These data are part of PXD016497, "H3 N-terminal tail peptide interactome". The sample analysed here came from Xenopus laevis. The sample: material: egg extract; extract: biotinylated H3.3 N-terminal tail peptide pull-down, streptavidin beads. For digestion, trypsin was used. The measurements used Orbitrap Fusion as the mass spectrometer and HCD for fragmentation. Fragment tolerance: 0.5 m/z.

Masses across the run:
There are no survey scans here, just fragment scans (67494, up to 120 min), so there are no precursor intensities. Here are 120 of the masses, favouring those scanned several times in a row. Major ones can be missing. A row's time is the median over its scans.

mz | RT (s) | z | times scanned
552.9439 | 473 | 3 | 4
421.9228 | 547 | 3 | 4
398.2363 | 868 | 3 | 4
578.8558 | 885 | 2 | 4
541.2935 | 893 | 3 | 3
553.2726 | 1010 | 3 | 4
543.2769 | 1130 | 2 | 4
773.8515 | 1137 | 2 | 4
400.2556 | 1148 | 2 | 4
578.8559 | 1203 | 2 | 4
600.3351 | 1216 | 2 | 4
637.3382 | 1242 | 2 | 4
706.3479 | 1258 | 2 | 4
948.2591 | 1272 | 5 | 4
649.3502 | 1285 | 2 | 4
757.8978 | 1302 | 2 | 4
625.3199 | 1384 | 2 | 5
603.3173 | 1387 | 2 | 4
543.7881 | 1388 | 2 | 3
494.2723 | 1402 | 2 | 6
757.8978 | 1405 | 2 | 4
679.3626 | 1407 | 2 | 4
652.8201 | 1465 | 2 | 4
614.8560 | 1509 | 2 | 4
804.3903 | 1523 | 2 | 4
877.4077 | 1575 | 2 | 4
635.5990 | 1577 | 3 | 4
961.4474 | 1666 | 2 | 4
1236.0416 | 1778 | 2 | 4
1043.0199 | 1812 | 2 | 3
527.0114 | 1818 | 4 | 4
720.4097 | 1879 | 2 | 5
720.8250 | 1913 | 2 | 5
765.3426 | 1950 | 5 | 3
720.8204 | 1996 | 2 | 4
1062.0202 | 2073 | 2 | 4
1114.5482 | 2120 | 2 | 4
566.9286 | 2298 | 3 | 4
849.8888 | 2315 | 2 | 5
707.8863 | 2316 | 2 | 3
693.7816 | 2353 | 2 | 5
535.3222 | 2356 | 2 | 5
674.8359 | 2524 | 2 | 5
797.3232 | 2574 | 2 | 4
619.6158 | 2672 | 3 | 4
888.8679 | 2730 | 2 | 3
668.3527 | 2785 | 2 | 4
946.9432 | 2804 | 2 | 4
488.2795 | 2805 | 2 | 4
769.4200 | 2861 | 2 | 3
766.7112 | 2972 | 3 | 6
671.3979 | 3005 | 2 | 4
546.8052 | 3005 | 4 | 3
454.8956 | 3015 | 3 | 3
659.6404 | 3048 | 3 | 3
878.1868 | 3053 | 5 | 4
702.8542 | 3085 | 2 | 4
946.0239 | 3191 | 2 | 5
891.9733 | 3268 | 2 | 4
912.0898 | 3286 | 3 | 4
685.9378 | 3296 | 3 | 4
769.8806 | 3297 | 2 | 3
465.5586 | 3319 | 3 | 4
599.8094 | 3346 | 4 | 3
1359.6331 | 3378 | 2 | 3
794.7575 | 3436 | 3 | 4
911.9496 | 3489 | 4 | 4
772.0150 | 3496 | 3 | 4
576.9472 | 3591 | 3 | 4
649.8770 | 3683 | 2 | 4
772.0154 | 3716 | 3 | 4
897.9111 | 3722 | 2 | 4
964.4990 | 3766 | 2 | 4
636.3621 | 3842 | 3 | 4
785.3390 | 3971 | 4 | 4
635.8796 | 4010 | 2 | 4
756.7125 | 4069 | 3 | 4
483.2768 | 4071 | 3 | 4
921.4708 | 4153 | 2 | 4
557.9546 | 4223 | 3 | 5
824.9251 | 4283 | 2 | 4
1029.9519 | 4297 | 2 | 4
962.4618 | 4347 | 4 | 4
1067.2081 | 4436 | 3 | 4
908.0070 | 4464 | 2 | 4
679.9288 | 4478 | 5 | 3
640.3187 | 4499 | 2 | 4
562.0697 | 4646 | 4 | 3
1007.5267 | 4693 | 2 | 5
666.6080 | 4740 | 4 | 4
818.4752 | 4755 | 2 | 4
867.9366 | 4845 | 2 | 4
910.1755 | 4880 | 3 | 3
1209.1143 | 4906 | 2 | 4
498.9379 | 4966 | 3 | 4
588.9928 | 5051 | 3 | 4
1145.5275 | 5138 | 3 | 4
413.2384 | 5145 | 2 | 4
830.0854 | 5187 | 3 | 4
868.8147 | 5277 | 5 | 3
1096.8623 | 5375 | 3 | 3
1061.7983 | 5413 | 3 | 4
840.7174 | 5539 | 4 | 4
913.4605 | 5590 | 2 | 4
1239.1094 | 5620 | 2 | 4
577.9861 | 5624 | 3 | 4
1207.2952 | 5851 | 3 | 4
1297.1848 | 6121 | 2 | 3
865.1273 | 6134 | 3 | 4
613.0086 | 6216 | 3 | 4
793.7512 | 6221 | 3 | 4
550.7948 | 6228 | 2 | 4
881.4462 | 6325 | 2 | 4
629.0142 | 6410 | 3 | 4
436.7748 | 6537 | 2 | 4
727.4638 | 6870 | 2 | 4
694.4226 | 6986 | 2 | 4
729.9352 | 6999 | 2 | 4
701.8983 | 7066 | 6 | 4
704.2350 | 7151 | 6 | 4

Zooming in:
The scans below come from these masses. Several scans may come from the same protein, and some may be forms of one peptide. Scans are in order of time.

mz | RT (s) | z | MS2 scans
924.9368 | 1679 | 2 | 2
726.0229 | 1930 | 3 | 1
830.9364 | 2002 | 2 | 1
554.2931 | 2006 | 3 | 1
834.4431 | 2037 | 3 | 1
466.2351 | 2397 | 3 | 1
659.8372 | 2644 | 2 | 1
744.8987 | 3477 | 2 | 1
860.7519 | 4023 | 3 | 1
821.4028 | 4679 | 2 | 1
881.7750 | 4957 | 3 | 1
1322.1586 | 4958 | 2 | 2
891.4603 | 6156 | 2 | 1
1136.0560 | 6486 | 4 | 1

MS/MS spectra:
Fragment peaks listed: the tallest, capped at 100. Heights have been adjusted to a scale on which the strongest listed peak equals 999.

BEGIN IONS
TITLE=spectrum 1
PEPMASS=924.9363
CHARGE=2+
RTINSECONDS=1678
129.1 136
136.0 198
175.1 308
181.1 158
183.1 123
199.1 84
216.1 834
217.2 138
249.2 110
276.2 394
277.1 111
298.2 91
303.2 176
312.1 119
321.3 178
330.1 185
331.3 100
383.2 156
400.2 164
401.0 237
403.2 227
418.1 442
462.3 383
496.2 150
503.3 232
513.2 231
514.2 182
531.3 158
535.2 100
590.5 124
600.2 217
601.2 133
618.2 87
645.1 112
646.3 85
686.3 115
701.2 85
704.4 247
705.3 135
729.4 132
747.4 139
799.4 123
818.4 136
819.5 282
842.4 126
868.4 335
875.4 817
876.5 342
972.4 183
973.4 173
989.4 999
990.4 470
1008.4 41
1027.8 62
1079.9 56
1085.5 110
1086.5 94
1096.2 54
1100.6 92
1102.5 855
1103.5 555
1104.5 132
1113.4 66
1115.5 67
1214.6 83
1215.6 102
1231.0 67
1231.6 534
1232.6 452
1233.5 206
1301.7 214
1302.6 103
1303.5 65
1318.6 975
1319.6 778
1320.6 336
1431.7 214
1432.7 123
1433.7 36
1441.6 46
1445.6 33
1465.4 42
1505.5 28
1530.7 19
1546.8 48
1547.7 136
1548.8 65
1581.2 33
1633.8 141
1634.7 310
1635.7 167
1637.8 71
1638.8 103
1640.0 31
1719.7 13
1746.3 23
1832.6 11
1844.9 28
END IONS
Matched peaks:
175.1 → y1
276.2 → y2
462.3 → y4
704.4 → y6
818.4 → y7
875.4 → y8
989.4 → y9
1102.5 → y10
1231.6 → y11
1318.6 → y12
1431.7 → y13
1546.8 → y14
1633.8 → y15
216.1 → b2
303.2 → b3
418.1 → b4
531.3 → b5
618.2 → b6
747.4 → b7
686.3 → y6-H2O
972.4 → y9-NH3
1214.6 → y11-NH3
1301.7 → y12-NH3
199.1 → b2-NH3
400.2 → b4-H2O
401.0 → b4-NH3
513.2 → b5-H2O
600.2 → b6-H2O
729.4 → b7-H2O
842.4 → b8-H2O
503.3 → a5
705.3 → y6 iso1
876.5 → y8 iso1
990.4 → y9 iso1
1103.5 → y10 iso1
1232.6 → y11 iso1
1302.6 → y12-NH3 iso1
1319.6 → y12 iso1
1432.7 → y13 iso1
Call: SQSDLSELNGNNQSVTR (very strong, 99%)

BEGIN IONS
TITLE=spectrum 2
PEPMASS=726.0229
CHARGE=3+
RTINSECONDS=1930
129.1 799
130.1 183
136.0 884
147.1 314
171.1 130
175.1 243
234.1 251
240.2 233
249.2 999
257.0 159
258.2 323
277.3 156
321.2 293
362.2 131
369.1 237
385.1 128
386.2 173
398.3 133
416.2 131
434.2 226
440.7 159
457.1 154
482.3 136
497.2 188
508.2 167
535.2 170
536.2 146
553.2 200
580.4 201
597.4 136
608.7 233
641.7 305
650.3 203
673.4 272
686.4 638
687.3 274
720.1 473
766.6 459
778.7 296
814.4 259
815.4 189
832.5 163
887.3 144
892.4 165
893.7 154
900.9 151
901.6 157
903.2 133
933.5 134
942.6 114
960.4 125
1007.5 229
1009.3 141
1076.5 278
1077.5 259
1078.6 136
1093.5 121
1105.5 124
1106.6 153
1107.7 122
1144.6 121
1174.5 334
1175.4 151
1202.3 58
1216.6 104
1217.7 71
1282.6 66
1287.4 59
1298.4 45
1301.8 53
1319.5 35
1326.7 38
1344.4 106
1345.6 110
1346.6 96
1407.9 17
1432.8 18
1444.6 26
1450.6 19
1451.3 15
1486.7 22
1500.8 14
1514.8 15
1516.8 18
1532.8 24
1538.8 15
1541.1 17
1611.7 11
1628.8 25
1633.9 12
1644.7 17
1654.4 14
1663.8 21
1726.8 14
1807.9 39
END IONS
Matched peaks:
147.1 → y1
362.2 → y3
686.4 → y6
814.4 → y7
901.6 → y8
508.2 → y9++
1216.6 → y11
608.7 → y11++
1345.6 → y12
673.4 → y12++
1444.6 → y13
482.3 → y13+++
766.6 → y14++
258.2 → b2
386.2 → b3
960.4 → b8
129.1 → y1-H2O
240.2 → b2-H2O
369.1 → b3-NH3
497.2 → b4-NH3
720.1 → prec-H2O+++
687.3 → y6 iso1
1217.7 → y11 iso1
1346.6 → y12 iso1
Call: QEQQMSVESDLSKPNLSQK (very strong, 99%)

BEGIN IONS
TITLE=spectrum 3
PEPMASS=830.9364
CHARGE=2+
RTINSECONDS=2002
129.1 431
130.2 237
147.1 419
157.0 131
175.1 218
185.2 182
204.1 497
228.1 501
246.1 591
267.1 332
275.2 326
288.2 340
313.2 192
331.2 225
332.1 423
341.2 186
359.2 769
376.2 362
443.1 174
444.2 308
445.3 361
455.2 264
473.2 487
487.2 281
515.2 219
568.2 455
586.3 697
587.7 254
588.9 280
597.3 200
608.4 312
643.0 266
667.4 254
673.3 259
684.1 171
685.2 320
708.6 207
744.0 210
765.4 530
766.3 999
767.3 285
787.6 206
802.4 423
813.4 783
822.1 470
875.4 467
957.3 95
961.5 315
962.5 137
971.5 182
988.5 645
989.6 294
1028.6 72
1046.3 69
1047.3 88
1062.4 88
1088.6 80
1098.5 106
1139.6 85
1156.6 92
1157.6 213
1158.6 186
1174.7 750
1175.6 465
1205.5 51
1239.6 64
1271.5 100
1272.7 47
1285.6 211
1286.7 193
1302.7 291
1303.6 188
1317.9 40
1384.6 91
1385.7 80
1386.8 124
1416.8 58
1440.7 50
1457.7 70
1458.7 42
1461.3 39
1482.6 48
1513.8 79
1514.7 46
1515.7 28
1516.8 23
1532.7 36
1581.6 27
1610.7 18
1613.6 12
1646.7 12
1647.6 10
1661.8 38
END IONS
Matched peaks:
204.1 → y2
275.2 → y3
376.2 → y4
875.4 → y8
988.5 → y9
1174.7 → y10
587.7 → y10++
1302.7 → y11
708.6 → y12++
744.0 → y13++
787.6 → y14++
175.1 → b2
246.1 → b3
359.2 → b4
487.2 → b5
673.3 → b6
1028.6 → b9
1157.6 → b10
1285.6 → b11
1386.8 → b12
1457.7 → b13
129.1 → y1-H2O
971.5 → y9-NH3
1156.6 → y10-H2O
157.0 → b2-H2O
228.1 → b3-H2O
341.2 → b4-H2O
1139.6 → b10-H2O
1440.7 → b13-NH3
331.2 → a4
147.1 → y1 or a2
822.1 → prec-H2O++
989.6 → y9 iso1
1158.6 → b10 iso1
1175.6 → y10 iso1
1286.7 → b11 iso1
1303.6 → y11 iso1
1458.7 → b13 iso1
Call: SSALQWLNKEQTAGK (very strong, 99%)

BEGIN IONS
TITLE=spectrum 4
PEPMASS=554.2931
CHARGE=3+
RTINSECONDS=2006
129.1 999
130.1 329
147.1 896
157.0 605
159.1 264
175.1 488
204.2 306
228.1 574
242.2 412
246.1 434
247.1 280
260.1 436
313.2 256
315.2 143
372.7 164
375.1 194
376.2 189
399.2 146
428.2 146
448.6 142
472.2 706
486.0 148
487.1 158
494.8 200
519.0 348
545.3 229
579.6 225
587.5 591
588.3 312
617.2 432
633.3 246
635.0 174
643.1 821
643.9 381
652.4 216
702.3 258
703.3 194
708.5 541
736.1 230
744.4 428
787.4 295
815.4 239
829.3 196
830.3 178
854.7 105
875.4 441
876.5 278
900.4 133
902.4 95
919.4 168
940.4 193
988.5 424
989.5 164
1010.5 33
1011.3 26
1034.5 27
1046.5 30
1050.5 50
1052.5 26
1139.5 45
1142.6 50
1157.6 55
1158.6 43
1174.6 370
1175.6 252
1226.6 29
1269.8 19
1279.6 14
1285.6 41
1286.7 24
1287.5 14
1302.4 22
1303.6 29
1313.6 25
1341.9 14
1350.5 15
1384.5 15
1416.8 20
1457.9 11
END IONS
The same neutral mass as scan 3, at another charge and at about the same time. Recurring here: that scan's y4, y8, y9, y10, y10++, y12++, y13++ and y14++.
Matched peaks:
147.1 → y1
204.2 → y2
376.2 → y4
633.3 → y6
875.4 → y8
988.5 → y9
494.8 → y9++
1174.6 → y10
587.5 → y10++
708.5 → y12++
744.4 → y13++
787.4 → y14++
175.1 → b2
246.1 → b3
900.4 → b8
1157.6 → b10
579.6 → b10++
1285.6 → b11
129.1 → y1-H2O
157.0 → b2-H2O
228.1 → b3-H2O
1010.5 → b9-H2O
1139.5 → b10-H2O
372.7 → y7-NH3++ or y7-H2O++
643.1 → b11++ or y11-H2O++
159.1 → imm(W)
876.5 → y8 iso1
989.5 → y9 iso1
1011.3 → b9-H2O iso1
1158.6 → b10 iso1
1175.6 → y10 iso1
1286.7 → b11 iso1
Call: SSALQWLNKEQTAGK (very strong, 99%)

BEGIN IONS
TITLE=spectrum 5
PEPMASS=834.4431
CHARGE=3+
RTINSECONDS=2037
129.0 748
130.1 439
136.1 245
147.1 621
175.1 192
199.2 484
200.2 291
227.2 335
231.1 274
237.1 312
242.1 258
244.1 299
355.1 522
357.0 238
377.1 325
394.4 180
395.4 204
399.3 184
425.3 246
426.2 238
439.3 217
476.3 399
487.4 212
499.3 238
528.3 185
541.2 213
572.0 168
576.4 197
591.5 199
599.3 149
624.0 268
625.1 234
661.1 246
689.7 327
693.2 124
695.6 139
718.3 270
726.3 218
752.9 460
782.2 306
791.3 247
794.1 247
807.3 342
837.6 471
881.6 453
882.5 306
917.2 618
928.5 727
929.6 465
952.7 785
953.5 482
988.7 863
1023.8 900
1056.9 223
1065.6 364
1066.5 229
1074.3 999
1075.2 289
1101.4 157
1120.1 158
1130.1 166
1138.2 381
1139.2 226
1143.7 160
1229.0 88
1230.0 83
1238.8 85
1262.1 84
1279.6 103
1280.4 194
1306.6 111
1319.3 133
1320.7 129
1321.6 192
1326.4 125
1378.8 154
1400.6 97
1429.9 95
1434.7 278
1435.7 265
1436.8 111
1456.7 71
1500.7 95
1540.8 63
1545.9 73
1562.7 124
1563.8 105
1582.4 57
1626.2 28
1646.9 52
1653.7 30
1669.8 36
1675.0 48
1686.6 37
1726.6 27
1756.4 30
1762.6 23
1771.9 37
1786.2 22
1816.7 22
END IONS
Matched peaks:
147.1 → y1
377.1 → y3
476.3 → y4
928.5 → y9
1065.6 → y10
1320.7 → y13
661.1 → y13++
689.7 → y14++
1434.7 → y15
718.3 → y15++
1562.7 → y16
782.2 → y16++
881.6 → y18++
917.2 → y19++
952.7 → y20++
1023.8 → y22++
1074.3 → y23++
1138.2 → y24++
227.2 → b2
355.1 → b3
591.5 → b13++
129.0 → y1-H2O
439.3 → b4-NH3
1653.7 → b18-NH3
199.2 → a2
499.3 → a5
929.6 → y9 iso1
1066.5 → y10 iso1
1435.7 → y15 iso1
1563.8 → y16 iso1
Call: LLQTAAAAAQQGGPASHPNAAVVTEK (very strong, 99%)

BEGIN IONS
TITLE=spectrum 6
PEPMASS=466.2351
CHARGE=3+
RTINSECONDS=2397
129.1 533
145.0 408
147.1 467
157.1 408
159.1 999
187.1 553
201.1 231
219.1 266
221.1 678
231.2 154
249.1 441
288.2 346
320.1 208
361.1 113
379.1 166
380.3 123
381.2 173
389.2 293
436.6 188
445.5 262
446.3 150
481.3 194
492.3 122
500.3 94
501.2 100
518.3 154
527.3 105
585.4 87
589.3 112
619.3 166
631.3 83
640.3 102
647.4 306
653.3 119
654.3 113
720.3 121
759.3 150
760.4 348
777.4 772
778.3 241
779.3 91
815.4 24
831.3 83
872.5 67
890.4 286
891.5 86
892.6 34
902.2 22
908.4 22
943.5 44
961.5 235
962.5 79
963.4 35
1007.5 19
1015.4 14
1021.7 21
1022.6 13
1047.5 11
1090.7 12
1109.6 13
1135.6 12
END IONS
Matched peaks:
147.1 → y1
381.2 → y3
518.3 → y4
720.3 → y6
361.1 → y6++
890.4 → y8
961.5 → y9
481.3 → y9++
187.1 → b2
288.2 → b3
1015.4 → b10
129.1 → y1-H2O
501.2 → y4-NH3
872.5 → y8-H2O
943.5 → y9-H2O
159.1 → a2
389.2 → y7++ or b8++
619.3 → y5 or b6
759.3 → b8-H2O or y7-H2O
777.4 → y7 or b8
891.5 → y8 iso1
962.5 → y9 iso1
Call: DATFALGTTHSFK with an M+1 precursor (very strong, 99%)

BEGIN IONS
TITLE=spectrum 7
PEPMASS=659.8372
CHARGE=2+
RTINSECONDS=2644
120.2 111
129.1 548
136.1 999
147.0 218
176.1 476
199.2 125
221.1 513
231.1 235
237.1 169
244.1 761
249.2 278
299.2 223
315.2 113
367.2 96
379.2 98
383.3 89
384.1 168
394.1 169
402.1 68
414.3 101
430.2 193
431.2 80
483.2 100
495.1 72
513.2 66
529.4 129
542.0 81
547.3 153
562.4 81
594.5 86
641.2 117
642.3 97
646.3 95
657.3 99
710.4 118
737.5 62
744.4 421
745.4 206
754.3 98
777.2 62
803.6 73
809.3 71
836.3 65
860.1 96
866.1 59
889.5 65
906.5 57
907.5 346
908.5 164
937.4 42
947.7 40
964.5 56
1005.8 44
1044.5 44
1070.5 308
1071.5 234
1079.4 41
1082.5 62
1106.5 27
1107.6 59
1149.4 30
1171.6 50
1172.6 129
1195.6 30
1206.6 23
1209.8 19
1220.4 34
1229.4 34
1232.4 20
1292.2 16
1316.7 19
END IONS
Matched peaks:
147.0 → y1
244.1 → y2
430.2 → y4
529.4 → y5
657.3 → y6
744.4 → y7
907.5 → y8
1070.5 → y9
1171.6 → y10
249.2 → b2
1172.6 → b10
129.1 → y1-H2O
231.1 → b2-H2O
394.1 → b3-H2O
221.1 → a2
384.1 → a3
547.3 → a4
136.1 → imm(Y)
745.4 → y7 iso1
908.5 → y8 iso1
1071.5 → y9 iso1
Call: FTYYSQVSVPK (very strong, 99%)

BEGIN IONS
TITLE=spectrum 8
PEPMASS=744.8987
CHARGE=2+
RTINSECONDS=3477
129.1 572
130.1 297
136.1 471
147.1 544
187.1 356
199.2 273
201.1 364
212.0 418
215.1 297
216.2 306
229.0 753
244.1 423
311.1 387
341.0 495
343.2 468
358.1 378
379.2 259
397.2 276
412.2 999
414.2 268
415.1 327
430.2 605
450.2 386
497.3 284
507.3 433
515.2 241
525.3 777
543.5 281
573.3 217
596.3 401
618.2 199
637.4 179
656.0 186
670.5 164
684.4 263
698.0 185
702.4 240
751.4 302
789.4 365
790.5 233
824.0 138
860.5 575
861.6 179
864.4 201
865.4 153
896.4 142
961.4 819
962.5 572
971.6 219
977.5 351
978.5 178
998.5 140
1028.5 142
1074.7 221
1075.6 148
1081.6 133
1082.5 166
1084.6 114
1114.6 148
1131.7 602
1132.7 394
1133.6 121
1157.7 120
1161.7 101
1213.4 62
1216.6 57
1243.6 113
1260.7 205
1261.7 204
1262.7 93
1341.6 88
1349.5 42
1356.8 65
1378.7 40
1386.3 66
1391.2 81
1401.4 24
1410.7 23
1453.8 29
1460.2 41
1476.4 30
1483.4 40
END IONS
Matched peaks:
147.1 → y1
573.3 → y5
702.4 → y6
789.4 → y7
860.5 → y8
961.4 → y9
1074.7 → y10
1131.7 → y11
1260.7 → y12
229.0 → b2
358.1 → b3
415.1 → b4
129.1 → y1-H2O
684.4 → y6-H2O
1114.6 → y11-NH3
1243.6 → y12-NH3
1356.8 → y13-H2O
212.0 → b2-NH3
341.0 → b3-NH3
397.2 → b4-H2O
201.1 → a2
790.5 → y7 iso1
861.6 → y8 iso1
962.5 → y9 iso1
1075.6 → y10 iso1
1132.7 → y11 iso1
1261.7 → y12 iso1
Call: NNEGLTASESLLLK (very strong, 99%)

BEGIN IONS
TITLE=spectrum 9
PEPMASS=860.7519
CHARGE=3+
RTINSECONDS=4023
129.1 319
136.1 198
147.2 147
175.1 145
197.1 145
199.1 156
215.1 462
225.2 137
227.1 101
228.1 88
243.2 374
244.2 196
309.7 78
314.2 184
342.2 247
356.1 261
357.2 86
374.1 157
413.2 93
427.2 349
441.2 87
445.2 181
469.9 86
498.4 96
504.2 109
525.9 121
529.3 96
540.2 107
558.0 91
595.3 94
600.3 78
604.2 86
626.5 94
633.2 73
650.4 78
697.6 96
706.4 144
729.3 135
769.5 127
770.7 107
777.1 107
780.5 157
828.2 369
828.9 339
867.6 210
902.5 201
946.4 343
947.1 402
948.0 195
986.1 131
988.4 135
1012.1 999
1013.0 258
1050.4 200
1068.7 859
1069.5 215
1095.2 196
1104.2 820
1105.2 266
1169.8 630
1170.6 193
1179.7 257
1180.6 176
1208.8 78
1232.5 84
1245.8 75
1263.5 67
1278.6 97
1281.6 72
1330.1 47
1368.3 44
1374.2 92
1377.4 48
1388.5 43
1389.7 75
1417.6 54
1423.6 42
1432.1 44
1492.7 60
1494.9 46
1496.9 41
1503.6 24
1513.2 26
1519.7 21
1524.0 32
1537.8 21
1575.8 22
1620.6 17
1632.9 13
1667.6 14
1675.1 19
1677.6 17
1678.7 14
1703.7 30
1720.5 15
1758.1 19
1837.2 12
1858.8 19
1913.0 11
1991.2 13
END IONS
Matched peaks:
147.2 → y1
504.2 → y4
706.4 → y6
1050.4 → y9
525.9 → y9++
867.6 → y15++
946.4 → y17++
1012.1 → y18++
1068.7 → y19++
1104.2 → y20++
1169.8 → y21++
243.2 → b2
374.1 → b3
445.2 → b4
1417.6 → b13
129.1 → y1-H2O
1095.2 → y20-H2O++
225.2 → b2-H2O
356.1 → b3-H2O
427.2 → b4-H2O
540.2 → b5-H2O
1208.8 → b22-H2O++
215.1 → a2
357.2 → b3-H2O iso1
Call: ELMALMSALRDGELSEQSDSNRK (very strong, 99%)

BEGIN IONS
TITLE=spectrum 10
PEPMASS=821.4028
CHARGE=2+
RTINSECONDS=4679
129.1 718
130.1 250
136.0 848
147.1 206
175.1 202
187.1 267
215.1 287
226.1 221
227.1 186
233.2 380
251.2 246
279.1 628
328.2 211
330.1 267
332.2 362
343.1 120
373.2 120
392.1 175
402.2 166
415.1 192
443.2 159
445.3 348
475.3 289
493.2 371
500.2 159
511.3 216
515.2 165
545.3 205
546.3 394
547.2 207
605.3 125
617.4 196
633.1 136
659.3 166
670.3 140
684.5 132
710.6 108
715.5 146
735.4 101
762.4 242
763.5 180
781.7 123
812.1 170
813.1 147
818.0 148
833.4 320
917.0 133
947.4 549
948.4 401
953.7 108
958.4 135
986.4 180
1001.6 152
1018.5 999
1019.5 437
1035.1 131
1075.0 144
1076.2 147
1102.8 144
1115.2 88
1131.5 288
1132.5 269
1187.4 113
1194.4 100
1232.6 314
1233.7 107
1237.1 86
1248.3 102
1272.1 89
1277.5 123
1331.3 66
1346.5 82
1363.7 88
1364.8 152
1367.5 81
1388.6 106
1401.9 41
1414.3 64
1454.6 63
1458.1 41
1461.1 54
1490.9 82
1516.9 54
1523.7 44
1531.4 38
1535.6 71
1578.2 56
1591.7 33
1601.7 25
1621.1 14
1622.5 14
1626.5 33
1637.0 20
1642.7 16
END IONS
Matched peaks:
147.1 → y1
332.2 → y3
445.3 → y4
546.3 → y5
659.3 → y6
762.4 → y7
833.4 → y8
947.4 → y9
1018.5 → y10
1131.5 → y11
1232.6 → y12
1363.7 → y13
279.1 → b2
511.3 → b4
129.1 → y1-H2O
392.1 → b3-H2O
493.2 → b4-H2O
251.2 → a2
948.4 → y9 iso1
1019.5 → y10 iso1
1233.7 → y12 iso1
Call: YDMTLANACITLGQK (very strong, 99%)

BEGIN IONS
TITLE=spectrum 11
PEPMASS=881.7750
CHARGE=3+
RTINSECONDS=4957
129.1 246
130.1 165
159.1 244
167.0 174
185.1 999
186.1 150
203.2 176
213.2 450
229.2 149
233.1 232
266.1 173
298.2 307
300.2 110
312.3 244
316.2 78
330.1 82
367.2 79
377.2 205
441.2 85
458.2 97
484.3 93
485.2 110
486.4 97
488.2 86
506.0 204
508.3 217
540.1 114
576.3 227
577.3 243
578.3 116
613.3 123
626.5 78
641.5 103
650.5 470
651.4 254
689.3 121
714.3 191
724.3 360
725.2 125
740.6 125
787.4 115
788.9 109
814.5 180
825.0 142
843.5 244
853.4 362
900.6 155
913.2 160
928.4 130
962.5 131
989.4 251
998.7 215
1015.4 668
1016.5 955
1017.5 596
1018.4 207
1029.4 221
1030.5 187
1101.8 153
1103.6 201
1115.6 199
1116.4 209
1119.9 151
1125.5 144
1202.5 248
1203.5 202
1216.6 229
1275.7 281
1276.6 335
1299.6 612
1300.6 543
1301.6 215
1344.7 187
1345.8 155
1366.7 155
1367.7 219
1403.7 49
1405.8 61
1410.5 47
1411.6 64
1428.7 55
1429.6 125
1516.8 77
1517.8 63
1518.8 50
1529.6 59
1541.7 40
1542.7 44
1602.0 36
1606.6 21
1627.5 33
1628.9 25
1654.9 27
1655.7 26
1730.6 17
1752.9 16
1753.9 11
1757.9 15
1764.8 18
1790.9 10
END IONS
Matched peaks:
377.2 → y3
577.3 → y5
724.3 → y6
853.4 → y7
1016.5 → y8
1115.6 → y9
1202.5 → y10
1299.6 → y11
650.5 → y11++
1428.7 → y12
1541.7 → y13
1654.9 → y14
203.2 → b2
316.2 → b3
989.4 → b8
1344.7 → b11
1790.9 → b15
129.1 → y1-H2O
488.2 → y4-H2O
641.5 → y11-H2O++
1410.5 → y12-H2O
1411.6 → y12-NH3
185.1 → b2-H2O
298.2 → b3-H2O
484.3 → b4-H2O
714.3 → b6-H2O
843.5 → b7-NH3
814.5 → b14++ or y20+++
1125.5 → b19-NH3++ or b19-H2O++
159.1 → imm(W)
578.3 → y5 iso1
725.2 → y6 iso1
1017.5 → y8 iso1
1203.5 → y10 iso1
1300.6 → y11 iso1
1345.8 → b11 iso1
1542.7 → y13 iso1
1655.7 → y14 iso1
Call: TTIWTEKELLEPSVYEFAETEK (very strong, 99%)

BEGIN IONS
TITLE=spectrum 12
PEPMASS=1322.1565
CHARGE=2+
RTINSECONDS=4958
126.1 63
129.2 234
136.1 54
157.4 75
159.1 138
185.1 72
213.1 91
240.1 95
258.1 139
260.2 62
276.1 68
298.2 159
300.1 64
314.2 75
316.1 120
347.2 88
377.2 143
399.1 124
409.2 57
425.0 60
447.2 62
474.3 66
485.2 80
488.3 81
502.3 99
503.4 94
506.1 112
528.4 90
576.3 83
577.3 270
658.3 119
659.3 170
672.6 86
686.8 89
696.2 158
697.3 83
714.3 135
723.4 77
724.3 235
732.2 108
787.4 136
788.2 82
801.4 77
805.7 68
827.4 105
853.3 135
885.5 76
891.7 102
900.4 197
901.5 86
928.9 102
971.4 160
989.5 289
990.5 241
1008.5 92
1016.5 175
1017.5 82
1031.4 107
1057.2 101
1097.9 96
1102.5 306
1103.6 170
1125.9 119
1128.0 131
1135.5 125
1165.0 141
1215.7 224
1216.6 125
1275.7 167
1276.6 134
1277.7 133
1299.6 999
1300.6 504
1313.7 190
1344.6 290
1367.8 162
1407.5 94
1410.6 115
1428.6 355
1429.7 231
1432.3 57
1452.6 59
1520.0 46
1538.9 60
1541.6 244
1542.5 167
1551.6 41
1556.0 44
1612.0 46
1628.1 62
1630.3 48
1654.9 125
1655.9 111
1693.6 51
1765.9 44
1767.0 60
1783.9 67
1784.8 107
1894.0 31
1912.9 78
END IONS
The same neutral mass as scan 11, at another charge and at about the same time. Recurring here: scan 11's y3, y5, y6, y7, y8, y11, y12 and y14.
Matched peaks:
276.1 → y2
377.2 → y3
506.1 → y4
577.3 → y5
724.3 → y6
853.3 → y7
1016.5 → y8
1299.6 → y11
1428.6 → y12
1654.9 → y14
1783.9 → y15
1165.0 → y19++
316.1 → b3
502.3 → b4
989.5 → b8
1102.5 → b9
1215.7 → b10
1344.6 → b11
129.2 → y1-H2O
258.1 → y2-H2O
488.3 → y4-H2O
1765.9 → y15-H2O
1894.0 → y16-H2O
185.1 → b2-H2O
298.2 → b3-H2O
714.3 → b6-H2O
971.4 → b8-H2O
474.3 → a4
136.1 → imm(Y)
159.1 → imm(W)
1017.5 → y8 iso1
1103.6 → b9 iso1
1216.6 → b10 iso1
1300.6 → y11 iso1
1429.7 → y12 iso1
1655.9 → y14 iso1
Call: TTIWTEKELLEPSVYEFAETEK (very strong, 99%)

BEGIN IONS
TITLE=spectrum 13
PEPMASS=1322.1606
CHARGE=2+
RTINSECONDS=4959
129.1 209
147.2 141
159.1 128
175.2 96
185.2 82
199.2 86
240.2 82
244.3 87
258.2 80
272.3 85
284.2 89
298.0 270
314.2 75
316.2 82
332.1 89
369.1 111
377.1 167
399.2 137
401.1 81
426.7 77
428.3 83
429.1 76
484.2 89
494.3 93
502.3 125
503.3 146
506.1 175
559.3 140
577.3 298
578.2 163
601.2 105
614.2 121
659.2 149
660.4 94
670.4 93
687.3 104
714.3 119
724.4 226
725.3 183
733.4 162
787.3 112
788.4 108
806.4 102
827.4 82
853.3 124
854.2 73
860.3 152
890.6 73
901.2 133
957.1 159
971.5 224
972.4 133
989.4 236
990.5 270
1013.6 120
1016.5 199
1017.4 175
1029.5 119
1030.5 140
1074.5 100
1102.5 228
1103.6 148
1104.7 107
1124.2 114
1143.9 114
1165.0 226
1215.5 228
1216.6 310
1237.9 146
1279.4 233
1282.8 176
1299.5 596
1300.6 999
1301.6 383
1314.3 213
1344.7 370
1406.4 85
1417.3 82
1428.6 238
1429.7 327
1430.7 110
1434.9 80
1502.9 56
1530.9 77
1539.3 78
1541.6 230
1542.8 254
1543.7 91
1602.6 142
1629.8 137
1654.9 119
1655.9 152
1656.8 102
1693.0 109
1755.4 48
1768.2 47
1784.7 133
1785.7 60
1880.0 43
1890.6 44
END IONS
Same neutral mass as scan 11, in a different charge state and at about the same time. The peaks in common include that scan's y5, y6, y7, y8, y11, y12, y13 and y14.
Matched peaks:
147.2 → y1
377.1 → y3
506.1 → y4
577.3 → y5
724.4 → y6
853.3 → y7
1016.5 → y8
1299.5 → y11
1428.6 → y12
1541.6 → y13
1654.9 → y14
316.2 → b3
502.3 → b4
860.3 → b7
989.4 → b8
1102.5 → b9
1215.5 → b10
1344.7 → b11
129.1 → y1-H2O
258.2 → y2-H2O
298.0 → b3-H2O
484.2 → b4-H2O
714.3 → b6-H2O
175.2 → a2
1074.5 → a9
159.1 → imm(W)
854.2 → y7 iso1
1103.6 → b9 iso1
1542.8 → y13 iso1
1655.9 → y14 iso1
Call: TTIWTEKELLEPSVYEFAETEK (very strong, 99%)

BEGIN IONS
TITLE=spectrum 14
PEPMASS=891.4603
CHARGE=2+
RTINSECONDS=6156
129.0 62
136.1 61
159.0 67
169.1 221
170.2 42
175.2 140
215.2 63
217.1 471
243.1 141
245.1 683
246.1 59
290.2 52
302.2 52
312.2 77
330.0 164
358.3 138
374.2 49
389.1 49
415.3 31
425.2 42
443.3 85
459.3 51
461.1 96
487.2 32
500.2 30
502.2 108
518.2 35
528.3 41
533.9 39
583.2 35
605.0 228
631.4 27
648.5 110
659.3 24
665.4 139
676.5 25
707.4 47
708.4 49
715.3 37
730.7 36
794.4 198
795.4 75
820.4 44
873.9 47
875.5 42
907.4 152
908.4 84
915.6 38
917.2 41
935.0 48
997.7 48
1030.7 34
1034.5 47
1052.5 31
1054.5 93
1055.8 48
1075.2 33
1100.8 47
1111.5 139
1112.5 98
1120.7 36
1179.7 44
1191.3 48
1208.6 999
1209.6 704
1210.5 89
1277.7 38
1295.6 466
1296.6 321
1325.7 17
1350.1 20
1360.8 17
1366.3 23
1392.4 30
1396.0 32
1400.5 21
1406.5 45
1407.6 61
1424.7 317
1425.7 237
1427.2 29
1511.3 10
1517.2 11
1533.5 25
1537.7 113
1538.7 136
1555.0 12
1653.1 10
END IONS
Matched peaks:
175.2 → y1
290.2 → y2
389.1 → y3
502.2 → y4
665.4 → y5
794.4 → y6
907.4 → y7
1054.5 → y8
1111.5 → y9
1208.6 → y10
605.0 → y10++
1295.6 → y11
648.5 → y11++
1424.7 → y12
1537.7 → y13
245.1 → b2
358.3 → b3
487.2 → b4
875.5 → b8
1277.7 → y11-H2O
1407.6 → y12-NH3
217.1 → a2
459.3 → a4
136.1 → imm(Y)
795.4 → y6 iso1
908.4 → y7 iso1
1112.5 → y9 iso1
1209.6 → y10 iso1
1296.6 → y11 iso1
1425.7 → y12 iso1
Call: LMIESPGFIEYIVDR (very strong, 99%)

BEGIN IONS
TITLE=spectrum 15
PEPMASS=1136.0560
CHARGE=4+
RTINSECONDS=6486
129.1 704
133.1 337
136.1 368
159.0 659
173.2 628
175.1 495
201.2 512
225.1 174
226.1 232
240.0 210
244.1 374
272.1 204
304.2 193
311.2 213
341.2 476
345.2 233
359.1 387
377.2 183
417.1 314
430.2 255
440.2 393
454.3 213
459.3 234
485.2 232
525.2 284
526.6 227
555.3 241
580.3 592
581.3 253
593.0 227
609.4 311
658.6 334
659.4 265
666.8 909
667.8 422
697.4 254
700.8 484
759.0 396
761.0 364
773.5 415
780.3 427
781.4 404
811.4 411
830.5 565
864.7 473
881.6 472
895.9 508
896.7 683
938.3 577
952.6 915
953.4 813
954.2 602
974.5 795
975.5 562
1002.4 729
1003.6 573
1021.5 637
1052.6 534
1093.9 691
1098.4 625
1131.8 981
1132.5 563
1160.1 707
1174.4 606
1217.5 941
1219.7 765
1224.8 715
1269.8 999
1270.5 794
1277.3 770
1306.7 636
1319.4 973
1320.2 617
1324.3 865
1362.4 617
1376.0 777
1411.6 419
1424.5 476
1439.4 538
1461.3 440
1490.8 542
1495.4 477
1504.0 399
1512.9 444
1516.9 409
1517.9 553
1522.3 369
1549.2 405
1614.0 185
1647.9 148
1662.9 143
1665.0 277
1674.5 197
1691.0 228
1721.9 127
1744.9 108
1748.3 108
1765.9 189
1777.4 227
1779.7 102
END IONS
Matched peaks:
175.1 → y1
304.2 → y2
417.1 → y3
580.3 → y4
780.3 → y6
459.3 → y7++
974.5 → y8
1217.5 → y10
1516.9 → y12
1269.8 → y20++
1319.4 → y21++
1376.0 → y22++
1461.3 → y24++
201.2 → b2
272.1 → b3
359.1 → b4
1021.5 → b10
666.8 → b13++
895.9 → b17++
952.6 → b18++
1052.6 → b20++
1174.4 → b22++
1224.8 → b23++
1439.4 → b26++
1512.9 → b27++
173.2 → a2
244.1 → a3
430.2 → a5
136.1 → imm(Y)
159.0 → imm(W)
581.3 → y4 iso1
975.5 → y8 iso1
Call: SLASVIAHEISHSWTGNLVTNETWENFWLNEGHTVYLER with an M+1 precursor (strong, 95%)

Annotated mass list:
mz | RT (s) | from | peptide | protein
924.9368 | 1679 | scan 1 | SQSDLSELNGNNQSVTR | stat3.1 (or a close relative)
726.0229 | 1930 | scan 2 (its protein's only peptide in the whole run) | QEQQMSVESDLSKPNLSQK | Helicase-like transcription factor (A0A974HKA2) (rests on one peptide)
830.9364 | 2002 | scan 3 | SSALQWLNKEQTAGK | lta4h.L
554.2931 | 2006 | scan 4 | SSALQWLNKEQTAGK | lta4h.L
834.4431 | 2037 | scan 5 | LLQTAAAAAQQGGPASHPNAAVVTEK | stat3.1
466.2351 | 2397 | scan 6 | DATFALGTTHSFK with an M+1 precursor | lta4h.L
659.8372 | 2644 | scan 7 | FTYYSQVSVPK | lta4h.L
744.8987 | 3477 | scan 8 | NNEGLTASESLLLK | mycbp2.L
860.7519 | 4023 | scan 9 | ELMALMSALRDGELSEQSDSNRK | lta4h.L
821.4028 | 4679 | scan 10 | YDMTLANACITLGQK | lta4h.L
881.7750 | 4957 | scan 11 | TTIWTEKELLEPSVYEFAETEK | lta4h.L
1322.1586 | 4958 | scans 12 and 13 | TTIWTEKELLEPSVYEFAETEK | lta4h.L
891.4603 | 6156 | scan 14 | LMIESPGFIEYIVDR | 26S proteasome non-ATPase regulatory subunit 5 (A0A974C5H0)
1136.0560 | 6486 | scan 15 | SLASVIAHEISHSWTGNLVTNETWENFWLNEGHTVYLER with an M+1 precursor | lta4h.L

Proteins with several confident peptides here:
- Scans 1 and 5: 2 peptides of Signal transducer and activator of transcription 3.1 (stat3.1, Q9PVX8). These scans cover residues 115-140 and 181-197 of its 769 residues. 1 of the peptides could also come from a close relative.
- Scans 3, 4, 6, 7, 9, 10, 11, 12, 13 and 15: 7 peptides of Leukotriene A-4 hydrolase (lta4h.L, Q6IP81). These scans cover residues 67-79, 109-123, 151-184, 215-236, 285-323 and 457-471 of its 609 residues.